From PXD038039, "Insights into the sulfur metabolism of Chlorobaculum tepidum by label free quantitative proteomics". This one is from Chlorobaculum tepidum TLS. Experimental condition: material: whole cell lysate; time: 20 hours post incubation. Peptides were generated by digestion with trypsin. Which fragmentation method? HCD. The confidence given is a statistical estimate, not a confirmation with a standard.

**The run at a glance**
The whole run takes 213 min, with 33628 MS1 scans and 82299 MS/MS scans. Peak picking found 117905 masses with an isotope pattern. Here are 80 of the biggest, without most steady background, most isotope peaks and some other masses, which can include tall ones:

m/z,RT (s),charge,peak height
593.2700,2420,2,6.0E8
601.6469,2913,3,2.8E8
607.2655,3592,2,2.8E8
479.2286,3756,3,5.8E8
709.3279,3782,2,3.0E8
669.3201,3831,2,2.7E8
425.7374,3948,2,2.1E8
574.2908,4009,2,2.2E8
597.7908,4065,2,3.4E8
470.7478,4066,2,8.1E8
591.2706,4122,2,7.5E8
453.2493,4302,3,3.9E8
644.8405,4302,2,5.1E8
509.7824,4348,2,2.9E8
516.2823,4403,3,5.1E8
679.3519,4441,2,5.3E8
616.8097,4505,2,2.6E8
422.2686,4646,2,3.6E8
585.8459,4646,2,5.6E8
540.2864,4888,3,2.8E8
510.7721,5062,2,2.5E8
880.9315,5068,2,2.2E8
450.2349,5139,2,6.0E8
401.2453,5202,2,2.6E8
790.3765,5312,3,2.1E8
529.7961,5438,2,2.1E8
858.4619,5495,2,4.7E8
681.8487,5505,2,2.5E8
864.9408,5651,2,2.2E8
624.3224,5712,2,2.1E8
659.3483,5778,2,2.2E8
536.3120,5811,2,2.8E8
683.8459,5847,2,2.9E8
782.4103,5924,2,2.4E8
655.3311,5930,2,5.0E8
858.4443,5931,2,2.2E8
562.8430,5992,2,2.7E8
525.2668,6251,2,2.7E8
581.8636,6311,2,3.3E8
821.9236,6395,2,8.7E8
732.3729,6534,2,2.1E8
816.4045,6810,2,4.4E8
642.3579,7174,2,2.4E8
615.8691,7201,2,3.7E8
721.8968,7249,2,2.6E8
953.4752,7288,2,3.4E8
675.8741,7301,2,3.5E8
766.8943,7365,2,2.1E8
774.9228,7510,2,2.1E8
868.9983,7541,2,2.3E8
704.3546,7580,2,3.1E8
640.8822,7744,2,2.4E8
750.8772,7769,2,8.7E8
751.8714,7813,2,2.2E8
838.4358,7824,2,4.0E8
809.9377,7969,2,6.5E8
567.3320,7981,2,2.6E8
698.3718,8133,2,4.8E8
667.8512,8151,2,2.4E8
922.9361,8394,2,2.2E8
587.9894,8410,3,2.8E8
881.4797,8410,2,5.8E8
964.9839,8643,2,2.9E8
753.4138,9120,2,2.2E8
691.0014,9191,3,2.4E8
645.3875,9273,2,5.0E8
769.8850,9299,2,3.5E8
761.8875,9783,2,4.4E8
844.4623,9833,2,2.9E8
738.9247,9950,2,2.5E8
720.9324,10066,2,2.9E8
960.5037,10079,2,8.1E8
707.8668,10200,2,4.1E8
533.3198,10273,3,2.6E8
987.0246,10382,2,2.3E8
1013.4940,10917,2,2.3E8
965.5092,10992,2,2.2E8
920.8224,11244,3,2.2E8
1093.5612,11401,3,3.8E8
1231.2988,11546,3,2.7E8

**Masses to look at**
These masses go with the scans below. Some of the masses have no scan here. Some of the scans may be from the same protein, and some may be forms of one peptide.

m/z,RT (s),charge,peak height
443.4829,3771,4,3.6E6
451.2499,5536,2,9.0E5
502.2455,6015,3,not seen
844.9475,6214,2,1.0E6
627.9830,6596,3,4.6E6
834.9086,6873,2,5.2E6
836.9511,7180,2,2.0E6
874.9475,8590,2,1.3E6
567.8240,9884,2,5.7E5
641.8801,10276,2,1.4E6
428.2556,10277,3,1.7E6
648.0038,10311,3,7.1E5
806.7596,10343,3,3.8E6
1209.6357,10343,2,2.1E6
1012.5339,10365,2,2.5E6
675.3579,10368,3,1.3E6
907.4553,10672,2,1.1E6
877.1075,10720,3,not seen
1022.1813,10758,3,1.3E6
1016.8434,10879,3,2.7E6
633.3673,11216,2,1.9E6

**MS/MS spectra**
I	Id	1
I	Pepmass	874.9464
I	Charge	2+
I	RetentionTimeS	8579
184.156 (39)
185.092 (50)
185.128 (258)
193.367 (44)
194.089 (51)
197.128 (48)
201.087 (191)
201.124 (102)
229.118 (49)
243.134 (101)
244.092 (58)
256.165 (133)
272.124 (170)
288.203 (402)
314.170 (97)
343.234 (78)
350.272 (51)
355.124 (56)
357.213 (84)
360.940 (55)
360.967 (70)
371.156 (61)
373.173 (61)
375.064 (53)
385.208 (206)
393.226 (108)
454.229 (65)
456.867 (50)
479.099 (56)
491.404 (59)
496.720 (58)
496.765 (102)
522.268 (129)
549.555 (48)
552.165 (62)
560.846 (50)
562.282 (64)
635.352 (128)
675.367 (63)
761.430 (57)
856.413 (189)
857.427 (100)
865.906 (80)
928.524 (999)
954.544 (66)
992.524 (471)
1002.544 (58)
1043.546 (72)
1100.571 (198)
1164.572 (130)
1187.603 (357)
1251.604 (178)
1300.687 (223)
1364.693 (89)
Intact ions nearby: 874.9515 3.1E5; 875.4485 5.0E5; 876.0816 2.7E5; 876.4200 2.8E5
Peptide: IAAELSGDPM[+15.9949]LIEAFR
P(correct): 0.99
Protein: DNA polymerase I (polA, Q8KBW5)
Fragment matches:
185.128  b_2
256.165  b_3
272.124  internal-AAE
314.170  internal-AEL
357.213  a_4
373.173  internal-LSGD
385.208  b_4
393.226  y_3
496.765  y_8(2+)
522.268  y_4
635.352  y_5
928.524  y_8-CH4SO
992.524  y_8
1043.546  y_9-CH4SO
1100.571  y_10-CH4SO
1164.572  y_10
1187.603  y_11-CH4SO
1251.604  y_11
1300.687  y_12-CH4SO
1364.693  y_12

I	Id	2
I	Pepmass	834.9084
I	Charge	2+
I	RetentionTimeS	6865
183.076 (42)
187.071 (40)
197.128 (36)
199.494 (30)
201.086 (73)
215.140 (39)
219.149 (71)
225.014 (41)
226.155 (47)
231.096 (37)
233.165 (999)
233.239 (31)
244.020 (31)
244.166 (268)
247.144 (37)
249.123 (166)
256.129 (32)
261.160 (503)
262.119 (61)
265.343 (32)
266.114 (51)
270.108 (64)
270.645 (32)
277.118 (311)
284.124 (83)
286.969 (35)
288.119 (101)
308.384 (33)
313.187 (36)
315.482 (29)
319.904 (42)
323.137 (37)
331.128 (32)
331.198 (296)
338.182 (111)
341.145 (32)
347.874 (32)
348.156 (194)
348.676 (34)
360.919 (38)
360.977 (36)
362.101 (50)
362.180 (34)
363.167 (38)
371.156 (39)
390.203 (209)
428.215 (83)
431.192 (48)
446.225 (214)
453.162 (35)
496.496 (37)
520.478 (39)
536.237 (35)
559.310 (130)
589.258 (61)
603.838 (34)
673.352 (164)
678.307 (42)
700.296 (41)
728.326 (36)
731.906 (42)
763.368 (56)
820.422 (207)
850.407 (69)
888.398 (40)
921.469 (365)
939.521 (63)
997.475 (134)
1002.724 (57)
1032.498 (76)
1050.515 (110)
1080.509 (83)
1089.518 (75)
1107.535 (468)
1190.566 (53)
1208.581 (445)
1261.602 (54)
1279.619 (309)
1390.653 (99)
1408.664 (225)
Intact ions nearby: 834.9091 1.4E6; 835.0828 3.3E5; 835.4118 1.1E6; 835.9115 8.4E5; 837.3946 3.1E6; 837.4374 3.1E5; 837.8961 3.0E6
Peptide: IFEATGETFNIDSPK
P(correct): 0.99
Protein: DNA polymerase I (polA, Q8KBW5)
Fragment matches:
183.076  internal-EA-H2O
187.071  internal-GE
201.086  internal-EA
226.155  y_2-H2O
231.096  internal-ET
233.165  a_2
244.166  y_2
249.123  internal-TF
261.160  b_2
262.119  internal-FN
270.108  internal-TGE-H2O
277.118  internal-FE
288.119  internal-TGE
313.187  y_3-H2O
331.198  y_3
348.156  internal-FEA
363.167  internal-TFN
390.203  b_3
428.215  y_4-H2O
446.225  y_4
559.310  y_5
673.352  y_6
820.422  y_7
921.469  y_8
1032.498  y_9-H2O
1050.515  y_9
1089.518  y_10-H2O
1107.535  y_10
1190.566  y_11-H2O
1208.581  y_11
1261.602  y_12-H2O
1279.619  y_12
1390.653  y_13-H2O
1408.664  y_13

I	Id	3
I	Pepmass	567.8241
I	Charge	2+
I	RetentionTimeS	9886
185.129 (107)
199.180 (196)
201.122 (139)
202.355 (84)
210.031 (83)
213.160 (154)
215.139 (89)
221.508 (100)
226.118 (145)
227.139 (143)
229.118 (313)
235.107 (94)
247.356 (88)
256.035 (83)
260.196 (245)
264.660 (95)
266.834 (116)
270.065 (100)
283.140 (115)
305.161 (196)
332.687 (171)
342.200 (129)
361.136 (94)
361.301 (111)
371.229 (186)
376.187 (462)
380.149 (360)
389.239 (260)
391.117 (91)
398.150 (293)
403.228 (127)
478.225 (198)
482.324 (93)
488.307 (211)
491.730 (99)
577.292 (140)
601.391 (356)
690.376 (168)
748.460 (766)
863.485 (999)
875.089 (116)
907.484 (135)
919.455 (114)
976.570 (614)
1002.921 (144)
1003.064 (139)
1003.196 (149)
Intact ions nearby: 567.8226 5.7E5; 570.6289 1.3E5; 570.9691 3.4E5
Peptide: SALDFLVELK
P(correct): 0.99
Protein: TIGR02453 family protein (CT1064, Q8KDI6)
Fragment matches:
260.196  y_2
342.200  internal-LVE
371.229  y_3-H2O
376.187  internal-LDF
389.239  y_3
488.307  y_4
601.391  y_5
748.460  y_6
863.485  y_7
976.570  y_8

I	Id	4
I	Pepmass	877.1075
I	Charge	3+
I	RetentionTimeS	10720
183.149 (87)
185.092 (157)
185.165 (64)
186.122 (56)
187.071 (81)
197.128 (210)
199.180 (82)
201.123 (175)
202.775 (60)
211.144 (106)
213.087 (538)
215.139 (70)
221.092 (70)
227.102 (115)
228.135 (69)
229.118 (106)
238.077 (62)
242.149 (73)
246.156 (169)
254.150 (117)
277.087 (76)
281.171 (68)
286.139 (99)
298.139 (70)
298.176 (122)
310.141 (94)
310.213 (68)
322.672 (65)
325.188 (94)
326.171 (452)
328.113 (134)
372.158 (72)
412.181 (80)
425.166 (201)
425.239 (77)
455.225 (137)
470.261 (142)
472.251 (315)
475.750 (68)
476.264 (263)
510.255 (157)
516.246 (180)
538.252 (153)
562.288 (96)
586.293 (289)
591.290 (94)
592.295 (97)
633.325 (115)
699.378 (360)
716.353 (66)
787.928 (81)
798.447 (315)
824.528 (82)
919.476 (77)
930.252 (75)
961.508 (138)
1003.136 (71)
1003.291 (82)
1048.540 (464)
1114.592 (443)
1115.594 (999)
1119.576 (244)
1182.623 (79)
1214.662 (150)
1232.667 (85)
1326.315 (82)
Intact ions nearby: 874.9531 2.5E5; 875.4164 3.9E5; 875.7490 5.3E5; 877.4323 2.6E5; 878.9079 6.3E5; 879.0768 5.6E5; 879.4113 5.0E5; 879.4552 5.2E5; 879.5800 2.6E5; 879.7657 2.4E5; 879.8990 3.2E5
Peptide: YGVELAPVGFDTM[+15.9949]LASYVLNPEAR selected as M+1
P(correct): 0.98
Protein: DNA polymerase I (polA, Q8KBW5)
Fragment matches:
221.092  b_2
246.156  y_2
254.150  internal-PVG
286.139  internal-GVE
298.139  internal-PEA
325.188  internal-LNP
412.181  internal-NPEA
455.225  y_4-NH3
472.251  y_4
516.246  internal-PVGFD
562.288  b_5
586.293  y_5
633.325  b_6
699.378  y_6
798.447  y_7
961.508  y_8
1048.540  y_9
1119.576  y_10
1214.662  y_11-H2O
1232.667  y_11

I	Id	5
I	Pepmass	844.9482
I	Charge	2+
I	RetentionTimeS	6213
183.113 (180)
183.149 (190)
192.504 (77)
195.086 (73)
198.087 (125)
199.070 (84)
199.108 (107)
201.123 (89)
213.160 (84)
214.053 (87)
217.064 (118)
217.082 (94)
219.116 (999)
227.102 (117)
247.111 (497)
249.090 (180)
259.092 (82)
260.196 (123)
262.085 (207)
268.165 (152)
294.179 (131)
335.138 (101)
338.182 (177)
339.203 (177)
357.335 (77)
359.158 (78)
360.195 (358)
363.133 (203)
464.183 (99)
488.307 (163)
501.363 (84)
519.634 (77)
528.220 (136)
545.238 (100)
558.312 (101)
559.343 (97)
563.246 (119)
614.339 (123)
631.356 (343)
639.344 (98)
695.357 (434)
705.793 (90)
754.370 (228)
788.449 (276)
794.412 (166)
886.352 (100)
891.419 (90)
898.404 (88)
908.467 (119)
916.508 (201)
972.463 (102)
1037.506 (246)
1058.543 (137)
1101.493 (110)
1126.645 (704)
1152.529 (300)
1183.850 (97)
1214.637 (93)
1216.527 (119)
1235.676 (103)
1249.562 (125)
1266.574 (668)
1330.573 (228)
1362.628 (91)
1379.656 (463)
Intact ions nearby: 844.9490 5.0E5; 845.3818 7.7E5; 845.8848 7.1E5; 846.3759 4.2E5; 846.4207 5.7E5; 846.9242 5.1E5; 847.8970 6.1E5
Peptide: VTM[+15.9949]NTPIQGTAADIIK
P(correct): 0.99
Protein: DNA polymerase I (polA, Q8KBW5)
Fragment matches:
183.113  b_2-H2O
201.123  b_2
260.196  y_2
488.307  y_4
545.238  b_5-H2O
559.343  y_5
563.246  b_5
788.449  y_8
916.508  y_9
1126.645  y_11
Another precursor seems to contribute: M[+15.9949]VLNDENYPM[+15.9949]LYR, 2+, precursor 845.38. Ions: b_2 247.111, y_2 338.182, b_3 360.195, y_5 695.357, y_7 972.463, y_8 1101.493, y_9 1216.527, y_10 1330.573

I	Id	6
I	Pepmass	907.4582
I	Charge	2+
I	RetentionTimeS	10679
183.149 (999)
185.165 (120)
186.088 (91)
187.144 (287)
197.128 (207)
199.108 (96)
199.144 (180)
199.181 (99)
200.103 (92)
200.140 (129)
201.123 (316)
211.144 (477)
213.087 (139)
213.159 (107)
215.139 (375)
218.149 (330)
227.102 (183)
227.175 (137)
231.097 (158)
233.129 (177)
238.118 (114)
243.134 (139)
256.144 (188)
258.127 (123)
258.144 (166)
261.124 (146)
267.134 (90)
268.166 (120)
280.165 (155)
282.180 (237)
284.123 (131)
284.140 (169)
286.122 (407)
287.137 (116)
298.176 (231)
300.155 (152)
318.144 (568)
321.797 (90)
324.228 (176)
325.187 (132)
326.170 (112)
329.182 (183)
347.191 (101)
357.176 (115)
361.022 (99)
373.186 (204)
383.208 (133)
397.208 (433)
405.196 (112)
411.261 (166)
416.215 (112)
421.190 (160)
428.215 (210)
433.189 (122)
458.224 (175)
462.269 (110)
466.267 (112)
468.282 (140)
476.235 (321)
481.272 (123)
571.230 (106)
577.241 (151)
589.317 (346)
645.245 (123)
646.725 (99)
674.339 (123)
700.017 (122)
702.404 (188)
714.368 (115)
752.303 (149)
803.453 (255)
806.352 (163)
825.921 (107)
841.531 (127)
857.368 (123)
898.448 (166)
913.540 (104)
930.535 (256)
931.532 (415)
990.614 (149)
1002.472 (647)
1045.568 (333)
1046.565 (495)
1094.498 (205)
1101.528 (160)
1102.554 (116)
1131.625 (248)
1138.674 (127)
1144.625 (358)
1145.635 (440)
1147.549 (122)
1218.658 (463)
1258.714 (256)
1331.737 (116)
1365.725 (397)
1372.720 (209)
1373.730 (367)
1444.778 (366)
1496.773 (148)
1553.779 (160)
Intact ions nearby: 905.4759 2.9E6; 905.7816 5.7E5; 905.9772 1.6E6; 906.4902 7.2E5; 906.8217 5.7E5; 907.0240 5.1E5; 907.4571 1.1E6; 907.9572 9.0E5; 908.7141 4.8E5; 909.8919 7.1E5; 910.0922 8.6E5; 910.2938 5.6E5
Peptide: YPGMFSSLQTIIEEAK
P(correct): 0.99
Protein: DNA polymerase I (polA, Q8KBW5)
Fragment matches:
200.140  y_2-H2O
201.123  y_2-NH3
218.149  y_2
233.129  a_2
261.124  b_2
286.122  internal-PGM
318.144  b_3
329.182  y_3-H2O
347.191  y_3
416.215  internal-SSLQ
433.189  internal-PGMF
458.224  y_4-H2O
466.267  y_8(2+)
476.235  y_4
589.317  y_5
702.404  y_6
752.303  b_7-H2O
803.453  y_7
825.921  y_15(2+)
898.448  precursor-H2O(2+)
1094.498  b_10-H2O
1131.625  y_10
1218.658  y_11
1365.725  y_12
1496.773  y_13
1553.779  y_14

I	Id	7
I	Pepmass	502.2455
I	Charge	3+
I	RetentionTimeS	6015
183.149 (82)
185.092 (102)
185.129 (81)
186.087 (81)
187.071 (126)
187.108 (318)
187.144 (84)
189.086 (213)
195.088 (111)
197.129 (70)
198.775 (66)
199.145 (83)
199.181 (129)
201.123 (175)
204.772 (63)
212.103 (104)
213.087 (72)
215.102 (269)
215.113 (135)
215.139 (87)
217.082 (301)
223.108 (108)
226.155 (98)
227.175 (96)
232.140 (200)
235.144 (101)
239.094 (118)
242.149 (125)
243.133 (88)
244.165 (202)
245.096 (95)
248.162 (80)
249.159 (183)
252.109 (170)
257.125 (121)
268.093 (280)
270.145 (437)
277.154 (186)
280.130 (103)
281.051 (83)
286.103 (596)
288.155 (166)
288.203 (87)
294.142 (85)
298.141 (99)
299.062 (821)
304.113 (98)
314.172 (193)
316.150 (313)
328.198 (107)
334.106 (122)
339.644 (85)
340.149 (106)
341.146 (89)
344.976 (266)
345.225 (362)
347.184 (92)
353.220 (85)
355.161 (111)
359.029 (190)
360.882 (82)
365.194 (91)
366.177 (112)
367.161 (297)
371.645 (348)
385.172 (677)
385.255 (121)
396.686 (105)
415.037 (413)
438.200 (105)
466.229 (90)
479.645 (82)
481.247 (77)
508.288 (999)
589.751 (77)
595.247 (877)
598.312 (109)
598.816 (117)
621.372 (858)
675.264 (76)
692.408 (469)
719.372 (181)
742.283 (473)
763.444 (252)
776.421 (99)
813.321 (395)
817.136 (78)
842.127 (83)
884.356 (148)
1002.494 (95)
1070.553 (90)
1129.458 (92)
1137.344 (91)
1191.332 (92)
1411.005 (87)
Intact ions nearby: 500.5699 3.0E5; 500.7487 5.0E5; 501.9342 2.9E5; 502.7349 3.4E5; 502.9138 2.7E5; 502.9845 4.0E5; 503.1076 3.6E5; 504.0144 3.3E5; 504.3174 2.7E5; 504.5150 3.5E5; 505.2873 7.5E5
Peptide: HNLDDM[+15.9949]AALYLGR
P(correct): 0.99
Protein: DNA polymerase I (polA, Q8KBW5)
Fragment matches:
215.113  y_2-NH3
232.140  y_2
252.109  b_2
328.198  y_3-NH3
334.106  internal-DM[+15.9949]A
345.225  y_3
347.184  b_3-H2O
365.194  b_3
371.645  b_6(2+)
508.288  y_4
595.247  b_5
621.372  y_5
692.408  y_6
742.283  b_6
763.444  y_7
813.321  b_7
884.356  b_8

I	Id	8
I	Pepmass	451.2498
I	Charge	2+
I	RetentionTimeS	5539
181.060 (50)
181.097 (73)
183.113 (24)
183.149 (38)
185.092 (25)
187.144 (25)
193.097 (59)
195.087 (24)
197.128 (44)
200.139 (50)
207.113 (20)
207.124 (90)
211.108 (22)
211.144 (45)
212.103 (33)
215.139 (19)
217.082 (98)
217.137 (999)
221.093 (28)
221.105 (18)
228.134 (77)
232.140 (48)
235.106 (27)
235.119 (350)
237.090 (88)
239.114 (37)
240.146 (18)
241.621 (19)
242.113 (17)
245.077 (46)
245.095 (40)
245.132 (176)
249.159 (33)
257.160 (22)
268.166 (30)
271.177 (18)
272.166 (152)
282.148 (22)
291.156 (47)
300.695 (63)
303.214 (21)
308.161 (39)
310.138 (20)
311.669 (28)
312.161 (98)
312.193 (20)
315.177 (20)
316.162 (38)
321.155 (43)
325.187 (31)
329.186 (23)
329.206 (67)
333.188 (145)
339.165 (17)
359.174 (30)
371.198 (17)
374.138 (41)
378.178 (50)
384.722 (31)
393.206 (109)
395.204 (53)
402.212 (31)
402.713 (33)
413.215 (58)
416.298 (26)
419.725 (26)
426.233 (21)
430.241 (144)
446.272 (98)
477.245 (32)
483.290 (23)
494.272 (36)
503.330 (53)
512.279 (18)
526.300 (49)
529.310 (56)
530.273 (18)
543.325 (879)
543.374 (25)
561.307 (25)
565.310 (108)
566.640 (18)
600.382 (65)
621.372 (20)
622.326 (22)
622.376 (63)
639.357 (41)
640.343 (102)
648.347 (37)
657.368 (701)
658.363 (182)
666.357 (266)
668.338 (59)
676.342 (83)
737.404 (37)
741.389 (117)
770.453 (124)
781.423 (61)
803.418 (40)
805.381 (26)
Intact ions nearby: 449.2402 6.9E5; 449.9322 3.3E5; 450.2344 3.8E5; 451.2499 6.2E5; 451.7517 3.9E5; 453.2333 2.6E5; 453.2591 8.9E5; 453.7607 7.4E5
Peptide: MINPLTGR
P(correct): 0.99
Protein: DNA polymerase I (polA, Q8KBW5)
Fragment matches:
183.149  internal-PL-CO
187.144  internal-LT-CO
197.128  internal-LT-H2O
200.139  internal-IN-CO
211.144  internal-PL
212.103  internal-NP
215.139  internal-LT
217.137  a_2
228.134  internal-IN
232.140  y_2
245.132  b_2
272.166  y_5(2+)
312.193  internal-PLT
315.177  y_3-H2O
316.162  y_3-NH3
325.187  internal-INP
329.186  y_6(2+)
333.188  y_3
359.174  b_3
426.233  internal-NPLT
446.272  y_4
526.300  y_5-NH3
543.325  y_5
639.357  y_6-H2O
640.343  y_6-NH3
657.368  y_6
770.453  y_7

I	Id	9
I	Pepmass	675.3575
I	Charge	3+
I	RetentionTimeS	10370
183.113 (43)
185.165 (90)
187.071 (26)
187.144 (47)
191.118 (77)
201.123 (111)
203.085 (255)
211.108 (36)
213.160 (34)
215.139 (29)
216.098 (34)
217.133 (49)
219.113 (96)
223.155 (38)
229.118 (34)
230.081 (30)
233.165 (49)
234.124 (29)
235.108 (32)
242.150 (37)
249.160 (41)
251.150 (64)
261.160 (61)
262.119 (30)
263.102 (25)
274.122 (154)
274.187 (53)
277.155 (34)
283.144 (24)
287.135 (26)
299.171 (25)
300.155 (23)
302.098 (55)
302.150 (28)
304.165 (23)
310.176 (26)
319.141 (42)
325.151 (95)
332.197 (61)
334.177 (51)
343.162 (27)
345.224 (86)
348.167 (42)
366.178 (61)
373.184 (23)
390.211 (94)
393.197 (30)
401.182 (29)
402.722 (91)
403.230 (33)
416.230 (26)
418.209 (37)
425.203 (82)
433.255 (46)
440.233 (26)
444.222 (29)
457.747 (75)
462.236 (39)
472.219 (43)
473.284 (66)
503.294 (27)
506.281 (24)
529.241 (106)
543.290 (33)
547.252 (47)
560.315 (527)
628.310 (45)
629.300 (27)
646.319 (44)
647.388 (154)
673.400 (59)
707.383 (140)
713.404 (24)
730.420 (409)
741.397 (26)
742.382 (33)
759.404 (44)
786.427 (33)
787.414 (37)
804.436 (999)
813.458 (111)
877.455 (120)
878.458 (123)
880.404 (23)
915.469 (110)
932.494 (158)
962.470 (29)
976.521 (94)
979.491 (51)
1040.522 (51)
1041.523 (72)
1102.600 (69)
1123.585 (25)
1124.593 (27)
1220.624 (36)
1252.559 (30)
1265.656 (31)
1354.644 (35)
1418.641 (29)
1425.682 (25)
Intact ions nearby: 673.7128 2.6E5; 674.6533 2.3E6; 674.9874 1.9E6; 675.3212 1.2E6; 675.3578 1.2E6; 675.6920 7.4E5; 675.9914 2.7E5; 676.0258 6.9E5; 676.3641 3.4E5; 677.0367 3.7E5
Peptide: EVNFGVLYGIQPFGLSQR
P(correct): 0.99
Protein: DNA polymerase I (polA, Q8KBW5)
Fragment matches:
185.165  internal-VL-CO
201.123  a_2
211.108  b_2-H2O
213.160  internal-VL
216.098  internal-SQ
229.118  b_2
234.124  internal-NF-CO
242.150  internal-IQ
249.160  internal-LY-CO
262.119  internal-NF
277.155  internal-LY
299.171  internal-GIQ
302.150  internal-PFG
304.165  internal-FGV
319.141  internal-NFG
325.151  b_3-H2O
334.177  internal-LYG
343.162  b_3
373.184  y_3-NH3
390.211  y_3
402.722  y_7(2+)
418.209  internal-VNFG
457.747  y_8-H2O(2+)
462.236  internal-YGIQ
472.219  b_4-H2O
503.294  y_4
529.241  b_5-H2O
543.290  y_5-NH3
547.252  b_5
560.315  y_5
628.310  b_6-H2O
646.319  b_6
707.383  y_6
741.397  b_7-H2O
742.382  b_7-NH3
759.404  b_7
786.427  y_7-H2O
787.414  y_7-NH3
804.436  y_7
915.469  y_8-NH3
932.494  y_8
962.470  b_9-NH3
979.491  b_9
1102.600  y_10
1220.624  b_11
1265.656  y_11

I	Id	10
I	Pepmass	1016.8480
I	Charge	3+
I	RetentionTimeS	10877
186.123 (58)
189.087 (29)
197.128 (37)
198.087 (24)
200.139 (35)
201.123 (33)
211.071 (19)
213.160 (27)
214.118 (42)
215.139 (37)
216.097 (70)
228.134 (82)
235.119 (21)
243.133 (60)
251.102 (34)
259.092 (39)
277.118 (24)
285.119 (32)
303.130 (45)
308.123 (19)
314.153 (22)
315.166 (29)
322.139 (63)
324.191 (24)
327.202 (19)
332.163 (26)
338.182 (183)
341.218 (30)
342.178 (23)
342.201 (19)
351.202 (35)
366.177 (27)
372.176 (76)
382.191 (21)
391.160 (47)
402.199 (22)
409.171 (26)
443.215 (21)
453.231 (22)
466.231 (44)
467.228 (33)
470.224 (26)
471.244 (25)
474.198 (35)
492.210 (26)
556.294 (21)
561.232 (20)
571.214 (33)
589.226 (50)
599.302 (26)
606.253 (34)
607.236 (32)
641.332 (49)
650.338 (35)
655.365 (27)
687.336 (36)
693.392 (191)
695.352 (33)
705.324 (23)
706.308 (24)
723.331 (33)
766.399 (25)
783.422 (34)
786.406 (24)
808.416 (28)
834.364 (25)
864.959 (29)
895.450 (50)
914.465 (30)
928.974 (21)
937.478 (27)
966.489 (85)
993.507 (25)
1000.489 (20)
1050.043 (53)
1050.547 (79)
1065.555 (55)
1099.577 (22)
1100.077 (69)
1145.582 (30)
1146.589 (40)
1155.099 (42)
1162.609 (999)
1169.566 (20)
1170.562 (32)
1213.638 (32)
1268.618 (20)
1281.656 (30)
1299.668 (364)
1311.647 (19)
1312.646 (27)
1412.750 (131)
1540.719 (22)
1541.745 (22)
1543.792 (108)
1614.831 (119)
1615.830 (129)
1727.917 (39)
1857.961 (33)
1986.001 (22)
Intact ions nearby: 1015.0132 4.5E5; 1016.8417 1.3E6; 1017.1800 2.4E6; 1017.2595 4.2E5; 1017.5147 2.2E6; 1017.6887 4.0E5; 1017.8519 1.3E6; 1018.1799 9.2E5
Peptide: TGYSTNVQVLEELAMLHPVASDLLEYR
P(correct): 0.99
Protein: DNA polymerase I (polA, Q8KBW5)
Fragment matches:
186.123  internal-NV-CO
189.087  internal-ST
197.128  internal-PV
198.087  internal-TN-H2O
200.139  internal-VQ-CO
213.160  internal-VL
214.118  internal-NV
215.139  internal-LE-CO
216.097  internal-TN
228.134  internal-VQ
235.119  internal-HP
243.133  internal-LE
251.102  internal-YS
259.092  internal-EE
285.119  internal-STN-H2O
303.130  internal-STN
308.123  internal-GYS
315.166  internal-TNV
322.139  b_3
324.191  internal-VLE-H2O
327.202  internal-VQV
338.182  y_2
341.218  internal-QVL
342.178  internal-NVQ
342.201  internal-VLE
372.176  internal-LEE
382.191  internal-MLH
391.160  b_4-H2O
402.199  internal-STNV
409.171  b_4
443.215  internal-EELA
467.228  y_3
470.224  internal-PVASD
471.244  internal-VLEE
492.210  b_5-H2O
606.253  b_6-H2O
607.236  b_6-NH3
641.332  y_11-H2O(2+)
650.338  y_11(2+)
693.392  y_5
705.324  b_7-H2O
706.308  b_7-NH3
723.331  b_7
808.416  y_6
834.364  b_8-NH3
895.450  y_7
928.974  y_16(2+)
966.489  y_8
993.507  y_17(2+)
1050.043  y_18(2+)
1050.547  y_18(2+) isotope
1065.555  y_9
1099.577  y_19(2+)
1145.582  y_10-NH3
1146.589  y_10-NH3 isotope
1155.099  y_20-NH3(2+)
1162.609  y_10
1169.566  b_22-H2O(2+)
1281.656  y_11-H2O
1299.668  y_11
1412.750  y_12
1543.792  y_13
1614.831  y_14
1615.830  y_14 isotope
1727.917  y_15
1986.001  y_17

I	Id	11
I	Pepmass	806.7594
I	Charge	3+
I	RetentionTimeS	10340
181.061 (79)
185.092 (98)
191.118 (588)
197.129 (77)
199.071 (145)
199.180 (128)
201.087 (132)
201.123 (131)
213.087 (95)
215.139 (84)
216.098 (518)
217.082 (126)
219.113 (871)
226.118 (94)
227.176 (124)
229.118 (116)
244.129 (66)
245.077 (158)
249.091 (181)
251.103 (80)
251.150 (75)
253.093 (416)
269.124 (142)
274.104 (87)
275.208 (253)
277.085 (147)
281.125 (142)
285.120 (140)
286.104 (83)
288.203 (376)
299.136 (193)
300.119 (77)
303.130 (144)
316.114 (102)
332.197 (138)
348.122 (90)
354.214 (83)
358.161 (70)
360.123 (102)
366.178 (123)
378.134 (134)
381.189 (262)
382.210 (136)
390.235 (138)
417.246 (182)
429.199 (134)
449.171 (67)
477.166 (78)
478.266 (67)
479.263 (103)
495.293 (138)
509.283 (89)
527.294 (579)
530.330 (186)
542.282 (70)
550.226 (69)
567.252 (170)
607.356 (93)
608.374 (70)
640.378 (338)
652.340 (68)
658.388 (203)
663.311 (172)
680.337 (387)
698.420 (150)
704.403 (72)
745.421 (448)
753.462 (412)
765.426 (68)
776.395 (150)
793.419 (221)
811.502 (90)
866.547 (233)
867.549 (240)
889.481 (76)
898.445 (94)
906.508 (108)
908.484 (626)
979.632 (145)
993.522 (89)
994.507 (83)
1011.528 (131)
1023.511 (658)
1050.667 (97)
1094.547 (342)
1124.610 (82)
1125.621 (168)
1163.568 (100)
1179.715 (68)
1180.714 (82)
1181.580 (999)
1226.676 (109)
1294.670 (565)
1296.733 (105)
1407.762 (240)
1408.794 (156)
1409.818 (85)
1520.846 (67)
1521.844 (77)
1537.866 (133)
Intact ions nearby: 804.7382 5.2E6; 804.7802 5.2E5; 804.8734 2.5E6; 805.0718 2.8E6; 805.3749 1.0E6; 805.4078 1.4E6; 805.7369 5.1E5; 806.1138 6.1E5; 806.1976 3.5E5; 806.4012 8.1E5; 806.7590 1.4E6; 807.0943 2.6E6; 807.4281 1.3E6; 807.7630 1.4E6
Peptide: AFIPSNPGNLLLSADYSQIELR
P(correct): 0.99
Protein: DNA polymerase I (polA, Q8KBW5)
Fragment matches:
185.092  internal-PS
191.118  a_2
199.180  internal-LL-CO
201.123  internal-LS
216.098  internal-SQ
219.113  b_2
227.176  internal-LL
251.103  internal-YS
269.124  internal-NPG
274.104  internal-SAD
281.125  internal-PSN-H2O
288.203  y_2
299.136  internal-PSN
332.197  b_3
382.210  internal-PGNL
417.246  y_3
495.293  internal-PGNLL
530.330  y_4
567.252  internal-PSNPGN
608.374  internal-PGNLLL
640.378  y_5-H2O
658.388  y_5
745.421  y_6
898.445  b_9
908.484  y_7
993.522  b_10-H2O
994.507  b_10-NH3
1011.528  b_10
1023.511  y_8
1094.547  y_9
1124.610  b_11
1163.568  y_10-H2O
1181.580  y_10
1294.670  y_11
1520.846  y_13
1521.844  y_13 isotope

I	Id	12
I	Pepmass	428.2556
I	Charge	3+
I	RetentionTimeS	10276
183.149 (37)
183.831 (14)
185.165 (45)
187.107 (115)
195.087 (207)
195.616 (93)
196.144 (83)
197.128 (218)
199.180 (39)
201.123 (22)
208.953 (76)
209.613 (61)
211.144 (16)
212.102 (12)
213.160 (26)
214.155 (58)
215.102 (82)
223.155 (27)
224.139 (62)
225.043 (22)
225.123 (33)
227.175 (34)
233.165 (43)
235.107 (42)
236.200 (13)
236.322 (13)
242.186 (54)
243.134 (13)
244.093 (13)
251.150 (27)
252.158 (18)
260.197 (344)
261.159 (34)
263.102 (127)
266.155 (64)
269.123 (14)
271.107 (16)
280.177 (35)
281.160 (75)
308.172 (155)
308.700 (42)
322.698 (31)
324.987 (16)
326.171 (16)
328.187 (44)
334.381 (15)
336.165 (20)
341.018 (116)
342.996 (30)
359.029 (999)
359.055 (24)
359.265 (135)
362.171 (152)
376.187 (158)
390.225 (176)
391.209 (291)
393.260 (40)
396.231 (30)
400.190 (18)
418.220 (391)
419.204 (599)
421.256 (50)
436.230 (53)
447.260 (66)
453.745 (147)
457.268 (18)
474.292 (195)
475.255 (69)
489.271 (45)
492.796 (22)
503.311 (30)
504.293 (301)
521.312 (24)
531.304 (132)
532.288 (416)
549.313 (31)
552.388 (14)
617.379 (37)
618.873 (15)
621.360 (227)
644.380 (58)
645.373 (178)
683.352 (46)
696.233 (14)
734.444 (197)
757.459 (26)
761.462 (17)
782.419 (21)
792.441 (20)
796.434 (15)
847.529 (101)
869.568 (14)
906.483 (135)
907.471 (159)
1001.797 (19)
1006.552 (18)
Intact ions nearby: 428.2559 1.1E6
Peptide: QLGHILFDVLK
P(correct): 0.99
Protein: DNA polymerase I (polA, Q8KBW5)
Fragment matches:
185.165  internal-VL-CO
187.107  internal-DV-CO
195.087  internal-GH
199.180  internal-IL-CO
209.613  b_4-H2O(2+)
213.160  internal-VL
214.155  a_2
215.102  internal-DV
223.155  internal-HI-CO
224.139  b_2-H2O
225.123  b_2-NH3
227.175  internal-IL
233.165  internal-LF-CO
235.107  internal-FD-CO
242.186  y_2-H2O
251.150  internal-HI
260.197  y_2
261.159  internal-LF
263.102  internal-FD
266.155  b_5-H2O(2+)
281.160  b_3-H2O
308.172  internal-LGH
322.698  b_6-H2O(2+)
328.187  internal-DVL
359.265  y_3
362.171  internal-FDV
376.187  internal-LFD
396.231  b_7-H2O(2+)
418.220  b_4-H2O
419.204  b_4-NH3
421.256  internal-LGHI
436.230  b_4
453.745  b_8-H2O(2+)
457.268  y_4-NH3
474.292  y_4
475.255  internal-LFDV
489.271  internal-ILFD
492.796  y_8(2+)
521.312  y_9(2+)
531.304  b_5-H2O
532.288  b_5-NH3
549.313  b_5
621.360  y_5
645.373  b_6-NH3
734.444  y_6
792.441  b_7-NH3
847.529  y_7
906.483  b_8-H2O
907.471  b_8-NH3

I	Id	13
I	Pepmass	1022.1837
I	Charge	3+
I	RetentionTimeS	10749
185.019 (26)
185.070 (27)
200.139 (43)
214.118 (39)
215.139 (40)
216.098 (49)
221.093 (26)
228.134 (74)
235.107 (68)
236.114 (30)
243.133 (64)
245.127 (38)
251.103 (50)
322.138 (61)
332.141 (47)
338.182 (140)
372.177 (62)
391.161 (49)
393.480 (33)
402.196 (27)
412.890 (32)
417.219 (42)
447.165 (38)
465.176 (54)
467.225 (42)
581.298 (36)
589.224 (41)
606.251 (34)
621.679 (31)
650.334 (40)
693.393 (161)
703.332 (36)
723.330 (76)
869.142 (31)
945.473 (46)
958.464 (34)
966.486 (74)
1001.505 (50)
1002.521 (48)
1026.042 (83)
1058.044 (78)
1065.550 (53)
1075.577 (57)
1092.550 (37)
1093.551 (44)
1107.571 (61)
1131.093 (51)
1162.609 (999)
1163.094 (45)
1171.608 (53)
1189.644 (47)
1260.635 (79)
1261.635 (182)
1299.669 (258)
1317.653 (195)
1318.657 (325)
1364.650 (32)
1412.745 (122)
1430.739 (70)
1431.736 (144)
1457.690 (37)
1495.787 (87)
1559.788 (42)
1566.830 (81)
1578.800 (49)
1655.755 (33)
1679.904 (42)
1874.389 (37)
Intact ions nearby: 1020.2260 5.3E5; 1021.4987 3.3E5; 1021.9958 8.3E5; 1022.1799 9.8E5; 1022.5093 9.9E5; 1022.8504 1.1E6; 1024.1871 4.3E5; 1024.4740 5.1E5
Against scan 10, this peptide measures about 16.01 Da heavier. The peaks in common include scan 10's y_3, y_5, y_8, y_9, y_10, y_11, y_11(2+) and y_12. Shifted by that mass, divided by the ion's charge: scan 10's y_13 to 1559.788, y_17(2+) to 1001.505, y_18(2+) to 1058.044, y_19(2+) to 1107.571.
Peptide: TGYSTNVQVLEELAM[+15.9949]LHPVASDLLEYR
P(correct): 0.99
Protein: DNA polymerase I (polA, Q8KBW5)
Fragment matches:
200.139  internal-VQ-CO
214.118  internal-NV
215.139  internal-LE-CO
216.098  internal-TN
221.093  internal-GY
228.134  internal-VQ
243.133  internal-LE
251.103  internal-YS
322.138  b_3
338.182  y_2
372.177  internal-LEE
391.161  b_4-H2O
402.196  internal-STNV
467.225  y_3
606.251  b_6-H2O
650.334  y_11(2+)
693.393  y_5
723.330  b_7
966.486  y_8
1001.505  y_17(2+)
1026.042  y_18-CH4SO(2+)
1058.044  y_18(2+)
1065.550  y_9
1075.577  y_19-CH4SO(2+)
1107.571  y_19(2+)
1162.609  y_10
1163.094  y_20-NH3(2+)
1171.608  y_20(2+)
1299.669  y_11
1412.745  y_12
1495.787  y_13-CH4SO
1559.788  y_13
1566.830  y_14-CH4SO
1679.904  y_15-CH4SO

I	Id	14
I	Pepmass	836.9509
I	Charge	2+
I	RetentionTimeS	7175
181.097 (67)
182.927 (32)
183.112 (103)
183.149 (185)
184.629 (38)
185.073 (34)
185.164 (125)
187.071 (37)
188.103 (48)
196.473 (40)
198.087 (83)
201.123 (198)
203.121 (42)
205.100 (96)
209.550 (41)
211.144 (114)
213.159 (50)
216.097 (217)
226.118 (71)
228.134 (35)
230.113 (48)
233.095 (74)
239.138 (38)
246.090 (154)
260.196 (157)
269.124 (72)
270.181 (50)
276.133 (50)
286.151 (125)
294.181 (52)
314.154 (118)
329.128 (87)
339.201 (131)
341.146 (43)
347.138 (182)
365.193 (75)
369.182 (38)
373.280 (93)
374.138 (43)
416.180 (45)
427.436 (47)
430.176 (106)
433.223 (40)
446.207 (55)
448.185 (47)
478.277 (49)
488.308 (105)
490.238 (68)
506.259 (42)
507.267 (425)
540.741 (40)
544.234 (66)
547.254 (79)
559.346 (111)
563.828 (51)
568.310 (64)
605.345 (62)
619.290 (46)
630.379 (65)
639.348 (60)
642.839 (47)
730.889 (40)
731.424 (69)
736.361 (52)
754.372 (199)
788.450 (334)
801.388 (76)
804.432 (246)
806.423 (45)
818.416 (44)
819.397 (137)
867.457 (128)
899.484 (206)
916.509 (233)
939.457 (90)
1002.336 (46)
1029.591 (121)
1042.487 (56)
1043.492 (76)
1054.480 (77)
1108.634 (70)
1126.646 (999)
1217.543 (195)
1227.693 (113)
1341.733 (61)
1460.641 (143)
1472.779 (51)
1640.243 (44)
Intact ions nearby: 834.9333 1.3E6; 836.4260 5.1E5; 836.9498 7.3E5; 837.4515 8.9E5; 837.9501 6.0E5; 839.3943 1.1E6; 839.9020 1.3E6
Against scan 5, the neutral mass is about 15.99 Da lighter. Recurring here: that scan's b_2, y_2, y_4, y_5, y_8, y_9 and y_11. Shifted by that mass: scan 5's b_5 to 547.254.
Peptide: VTMNTPIQGTAADIIK
P(correct): 0.99
Protein: DNA polymerase I (polA, Q8KBW5)
Fragment matches:
183.112  b_2-H2O
201.123  b_2
230.113  internal-GTA
260.196  y_2
314.154  b_3-H2O
329.128  internal-TMN-H2O
339.201  internal-PIQ
347.138  internal-TMN
373.280  y_3
446.207  b_4
448.185  internal-TMNT
488.308  y_4
547.254  b_5
559.346  y_5
563.828  y_11(2+)
568.310  internal-PIQGTA
605.345  y_12-H2O(2+)
630.379  y_6
731.424  y_7
788.450  y_8
899.484  y_9-NH3
916.509  y_9
1029.591  y_10
1108.634  y_11-H2O
1126.646  y_11
1227.693  y_12
1341.733  y_13
1472.779  y_14

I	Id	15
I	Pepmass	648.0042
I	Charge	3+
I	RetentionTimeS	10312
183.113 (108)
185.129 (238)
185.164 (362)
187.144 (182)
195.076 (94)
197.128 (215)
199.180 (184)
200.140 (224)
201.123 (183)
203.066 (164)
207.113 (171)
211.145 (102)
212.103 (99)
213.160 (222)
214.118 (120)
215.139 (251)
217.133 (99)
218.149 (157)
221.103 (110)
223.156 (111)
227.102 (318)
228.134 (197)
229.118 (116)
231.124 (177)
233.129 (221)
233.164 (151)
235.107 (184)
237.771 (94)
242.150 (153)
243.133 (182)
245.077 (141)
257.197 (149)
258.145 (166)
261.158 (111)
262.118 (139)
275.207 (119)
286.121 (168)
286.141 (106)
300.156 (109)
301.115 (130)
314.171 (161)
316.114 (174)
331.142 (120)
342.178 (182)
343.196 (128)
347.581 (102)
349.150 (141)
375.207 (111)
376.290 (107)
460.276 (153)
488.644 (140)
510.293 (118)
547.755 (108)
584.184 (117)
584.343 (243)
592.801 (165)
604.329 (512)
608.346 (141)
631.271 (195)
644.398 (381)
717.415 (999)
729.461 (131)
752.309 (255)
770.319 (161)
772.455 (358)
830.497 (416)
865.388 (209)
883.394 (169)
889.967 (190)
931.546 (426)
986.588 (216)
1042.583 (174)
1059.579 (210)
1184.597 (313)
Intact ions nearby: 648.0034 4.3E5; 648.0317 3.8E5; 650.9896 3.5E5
Relative to scan 6, the neutral mass is about 128.09 Da heavier. Shifted by that mass, divided by the ion's charge: scan 6's y_4 to 604.329 (y_5 here), y_5 to 717.415 (y_6 here), y_6 to 830.497 (y_7 here), y_7 to 931.546 (y_8 here), y_15(2+) to 889.967 (y_16(2+) here).
Peptide: YPGMFSSLQTIIEEAKK
P(correct): 0.99
Protein: DNA polymerase I (polA, Q8KBW5)
Fragment matches:
233.129  a_2
257.197  y_2-H2O
275.207  y_2
286.121  internal-PGM
343.196  internal-LQT
604.329  y_5
717.415  y_6
752.309  b_7-H2O
770.319  b_7
830.497  y_7
865.388  b_8-H2O
883.394  b_8
889.967  y_16(2+)
931.546  y_8
1042.583  y_9-NH3
Another precursor seems to contribute: VNQIGTLTETLQAIELAK, 3+, precursor 648.03. Ions: b_2 214.118, y_2 218.149, b_3 342.178, y_4 460.276, y_6 644.398, y_7 772.455, y_9 986.588

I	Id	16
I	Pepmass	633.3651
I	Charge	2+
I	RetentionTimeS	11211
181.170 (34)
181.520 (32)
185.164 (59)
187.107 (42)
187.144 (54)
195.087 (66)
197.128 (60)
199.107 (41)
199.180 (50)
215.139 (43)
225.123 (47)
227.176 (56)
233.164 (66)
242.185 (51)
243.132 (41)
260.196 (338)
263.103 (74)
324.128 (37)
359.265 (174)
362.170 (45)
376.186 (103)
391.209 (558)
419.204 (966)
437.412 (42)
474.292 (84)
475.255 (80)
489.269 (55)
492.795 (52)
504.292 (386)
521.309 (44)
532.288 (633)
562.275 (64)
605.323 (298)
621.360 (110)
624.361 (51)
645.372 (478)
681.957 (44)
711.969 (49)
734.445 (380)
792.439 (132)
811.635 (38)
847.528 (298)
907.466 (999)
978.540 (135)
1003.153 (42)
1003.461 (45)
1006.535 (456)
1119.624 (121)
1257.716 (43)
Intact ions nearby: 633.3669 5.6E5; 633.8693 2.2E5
Against scan 12, the neutral mass is about 17.03 Da lighter. Recurring here: that scan's y_2, y_3, y_4, y_5, y_6, y_7, y_8(2+) and y_9(2+). Shifted by that mass: that scan's b_4 to 419.204, b_5 to 532.288.
Peptide: [-17.0265]-QLGHILFDVLK
P(correct): 0.99
Protein: DNA polymerase I (polA, Q8KBW5)
Fragment matches:
195.087  internal-GH
197.128  a_2
199.180  internal-IL-CO
225.123  b_2
227.176  internal-IL
242.185  y_2-H2O
260.196  y_2
263.103  internal-FD
359.265  y_3
362.170  internal-FDV
376.186  internal-LFD
391.209  a_4
419.204  b_4
474.292  y_4
475.255  internal-LFDV
489.269  internal-ILFD
492.795  y_8(2+)
504.292  a_5
521.309  y_9(2+)
532.288  b_5
621.360  y_5
624.361  precursor-H2O(2+)
645.372  b_6
734.445  y_6
792.439  b_7
847.528  y_7
907.466  b_8
978.540  a_9
1006.535  b_9
1119.624  b_10

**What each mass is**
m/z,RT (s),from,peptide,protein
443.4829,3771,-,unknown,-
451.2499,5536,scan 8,MINPLTGR,polA
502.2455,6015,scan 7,HNLDDM[+15.9949]AALYLGR,polA
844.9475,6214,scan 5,VTM[+15.9949]NTPIQGTAADIIK,polA
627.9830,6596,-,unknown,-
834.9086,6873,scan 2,IFEATGETFNIDSPK,polA
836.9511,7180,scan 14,VTMNTPIQGTAADIIK,polA
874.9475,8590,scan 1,IAAELSGDPM[+15.9949]LIEAFR,polA
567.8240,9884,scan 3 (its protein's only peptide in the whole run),SALDFLVELK,TIGR02453 family protein (Q8KDI6) (rests on one peptide)
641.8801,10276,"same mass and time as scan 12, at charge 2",QLGHILFDVLK,polA
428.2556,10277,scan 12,QLGHILFDVLK,polA
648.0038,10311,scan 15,YPGMFSSLQTIIEEAKK,polA
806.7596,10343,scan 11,AFIPSNPGNLLLSADYSQIELR,polA
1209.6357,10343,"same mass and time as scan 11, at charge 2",AFIPSNPGNLLLSADYSQIELR,polA
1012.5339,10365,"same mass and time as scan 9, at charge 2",EVNFGVLYGIQPFGLSQR,polA
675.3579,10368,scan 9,EVNFGVLYGIQPFGLSQR,polA
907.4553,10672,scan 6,YPGMFSSLQTIIEEAK,polA
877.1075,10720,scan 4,YGVELAPVGFDTM[+15.9949]LASYVLNPEAR selected as M+1,polA
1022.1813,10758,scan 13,TGYSTNVQVLEELAM[+15.9949]LHPVASDLLEYR,polA
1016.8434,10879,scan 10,TGYSTNVQVLEELAMLHPVASDLLEYR,polA
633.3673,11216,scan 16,[-17.0265]-QLGHILFDVLK,polA

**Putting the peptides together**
- Scans 1, 2, 4, 5, 6, 7, 8, 9, 10, 11, 12, 13, 14, 15 and 16: 12 peptides of DNA polymerase I (polA, Q8KBW5). These scans cover residues 452-488, 590-615, 624-650, 666-673, 711-748, 777-794, 813-829 and 860-875 of its 950 residues.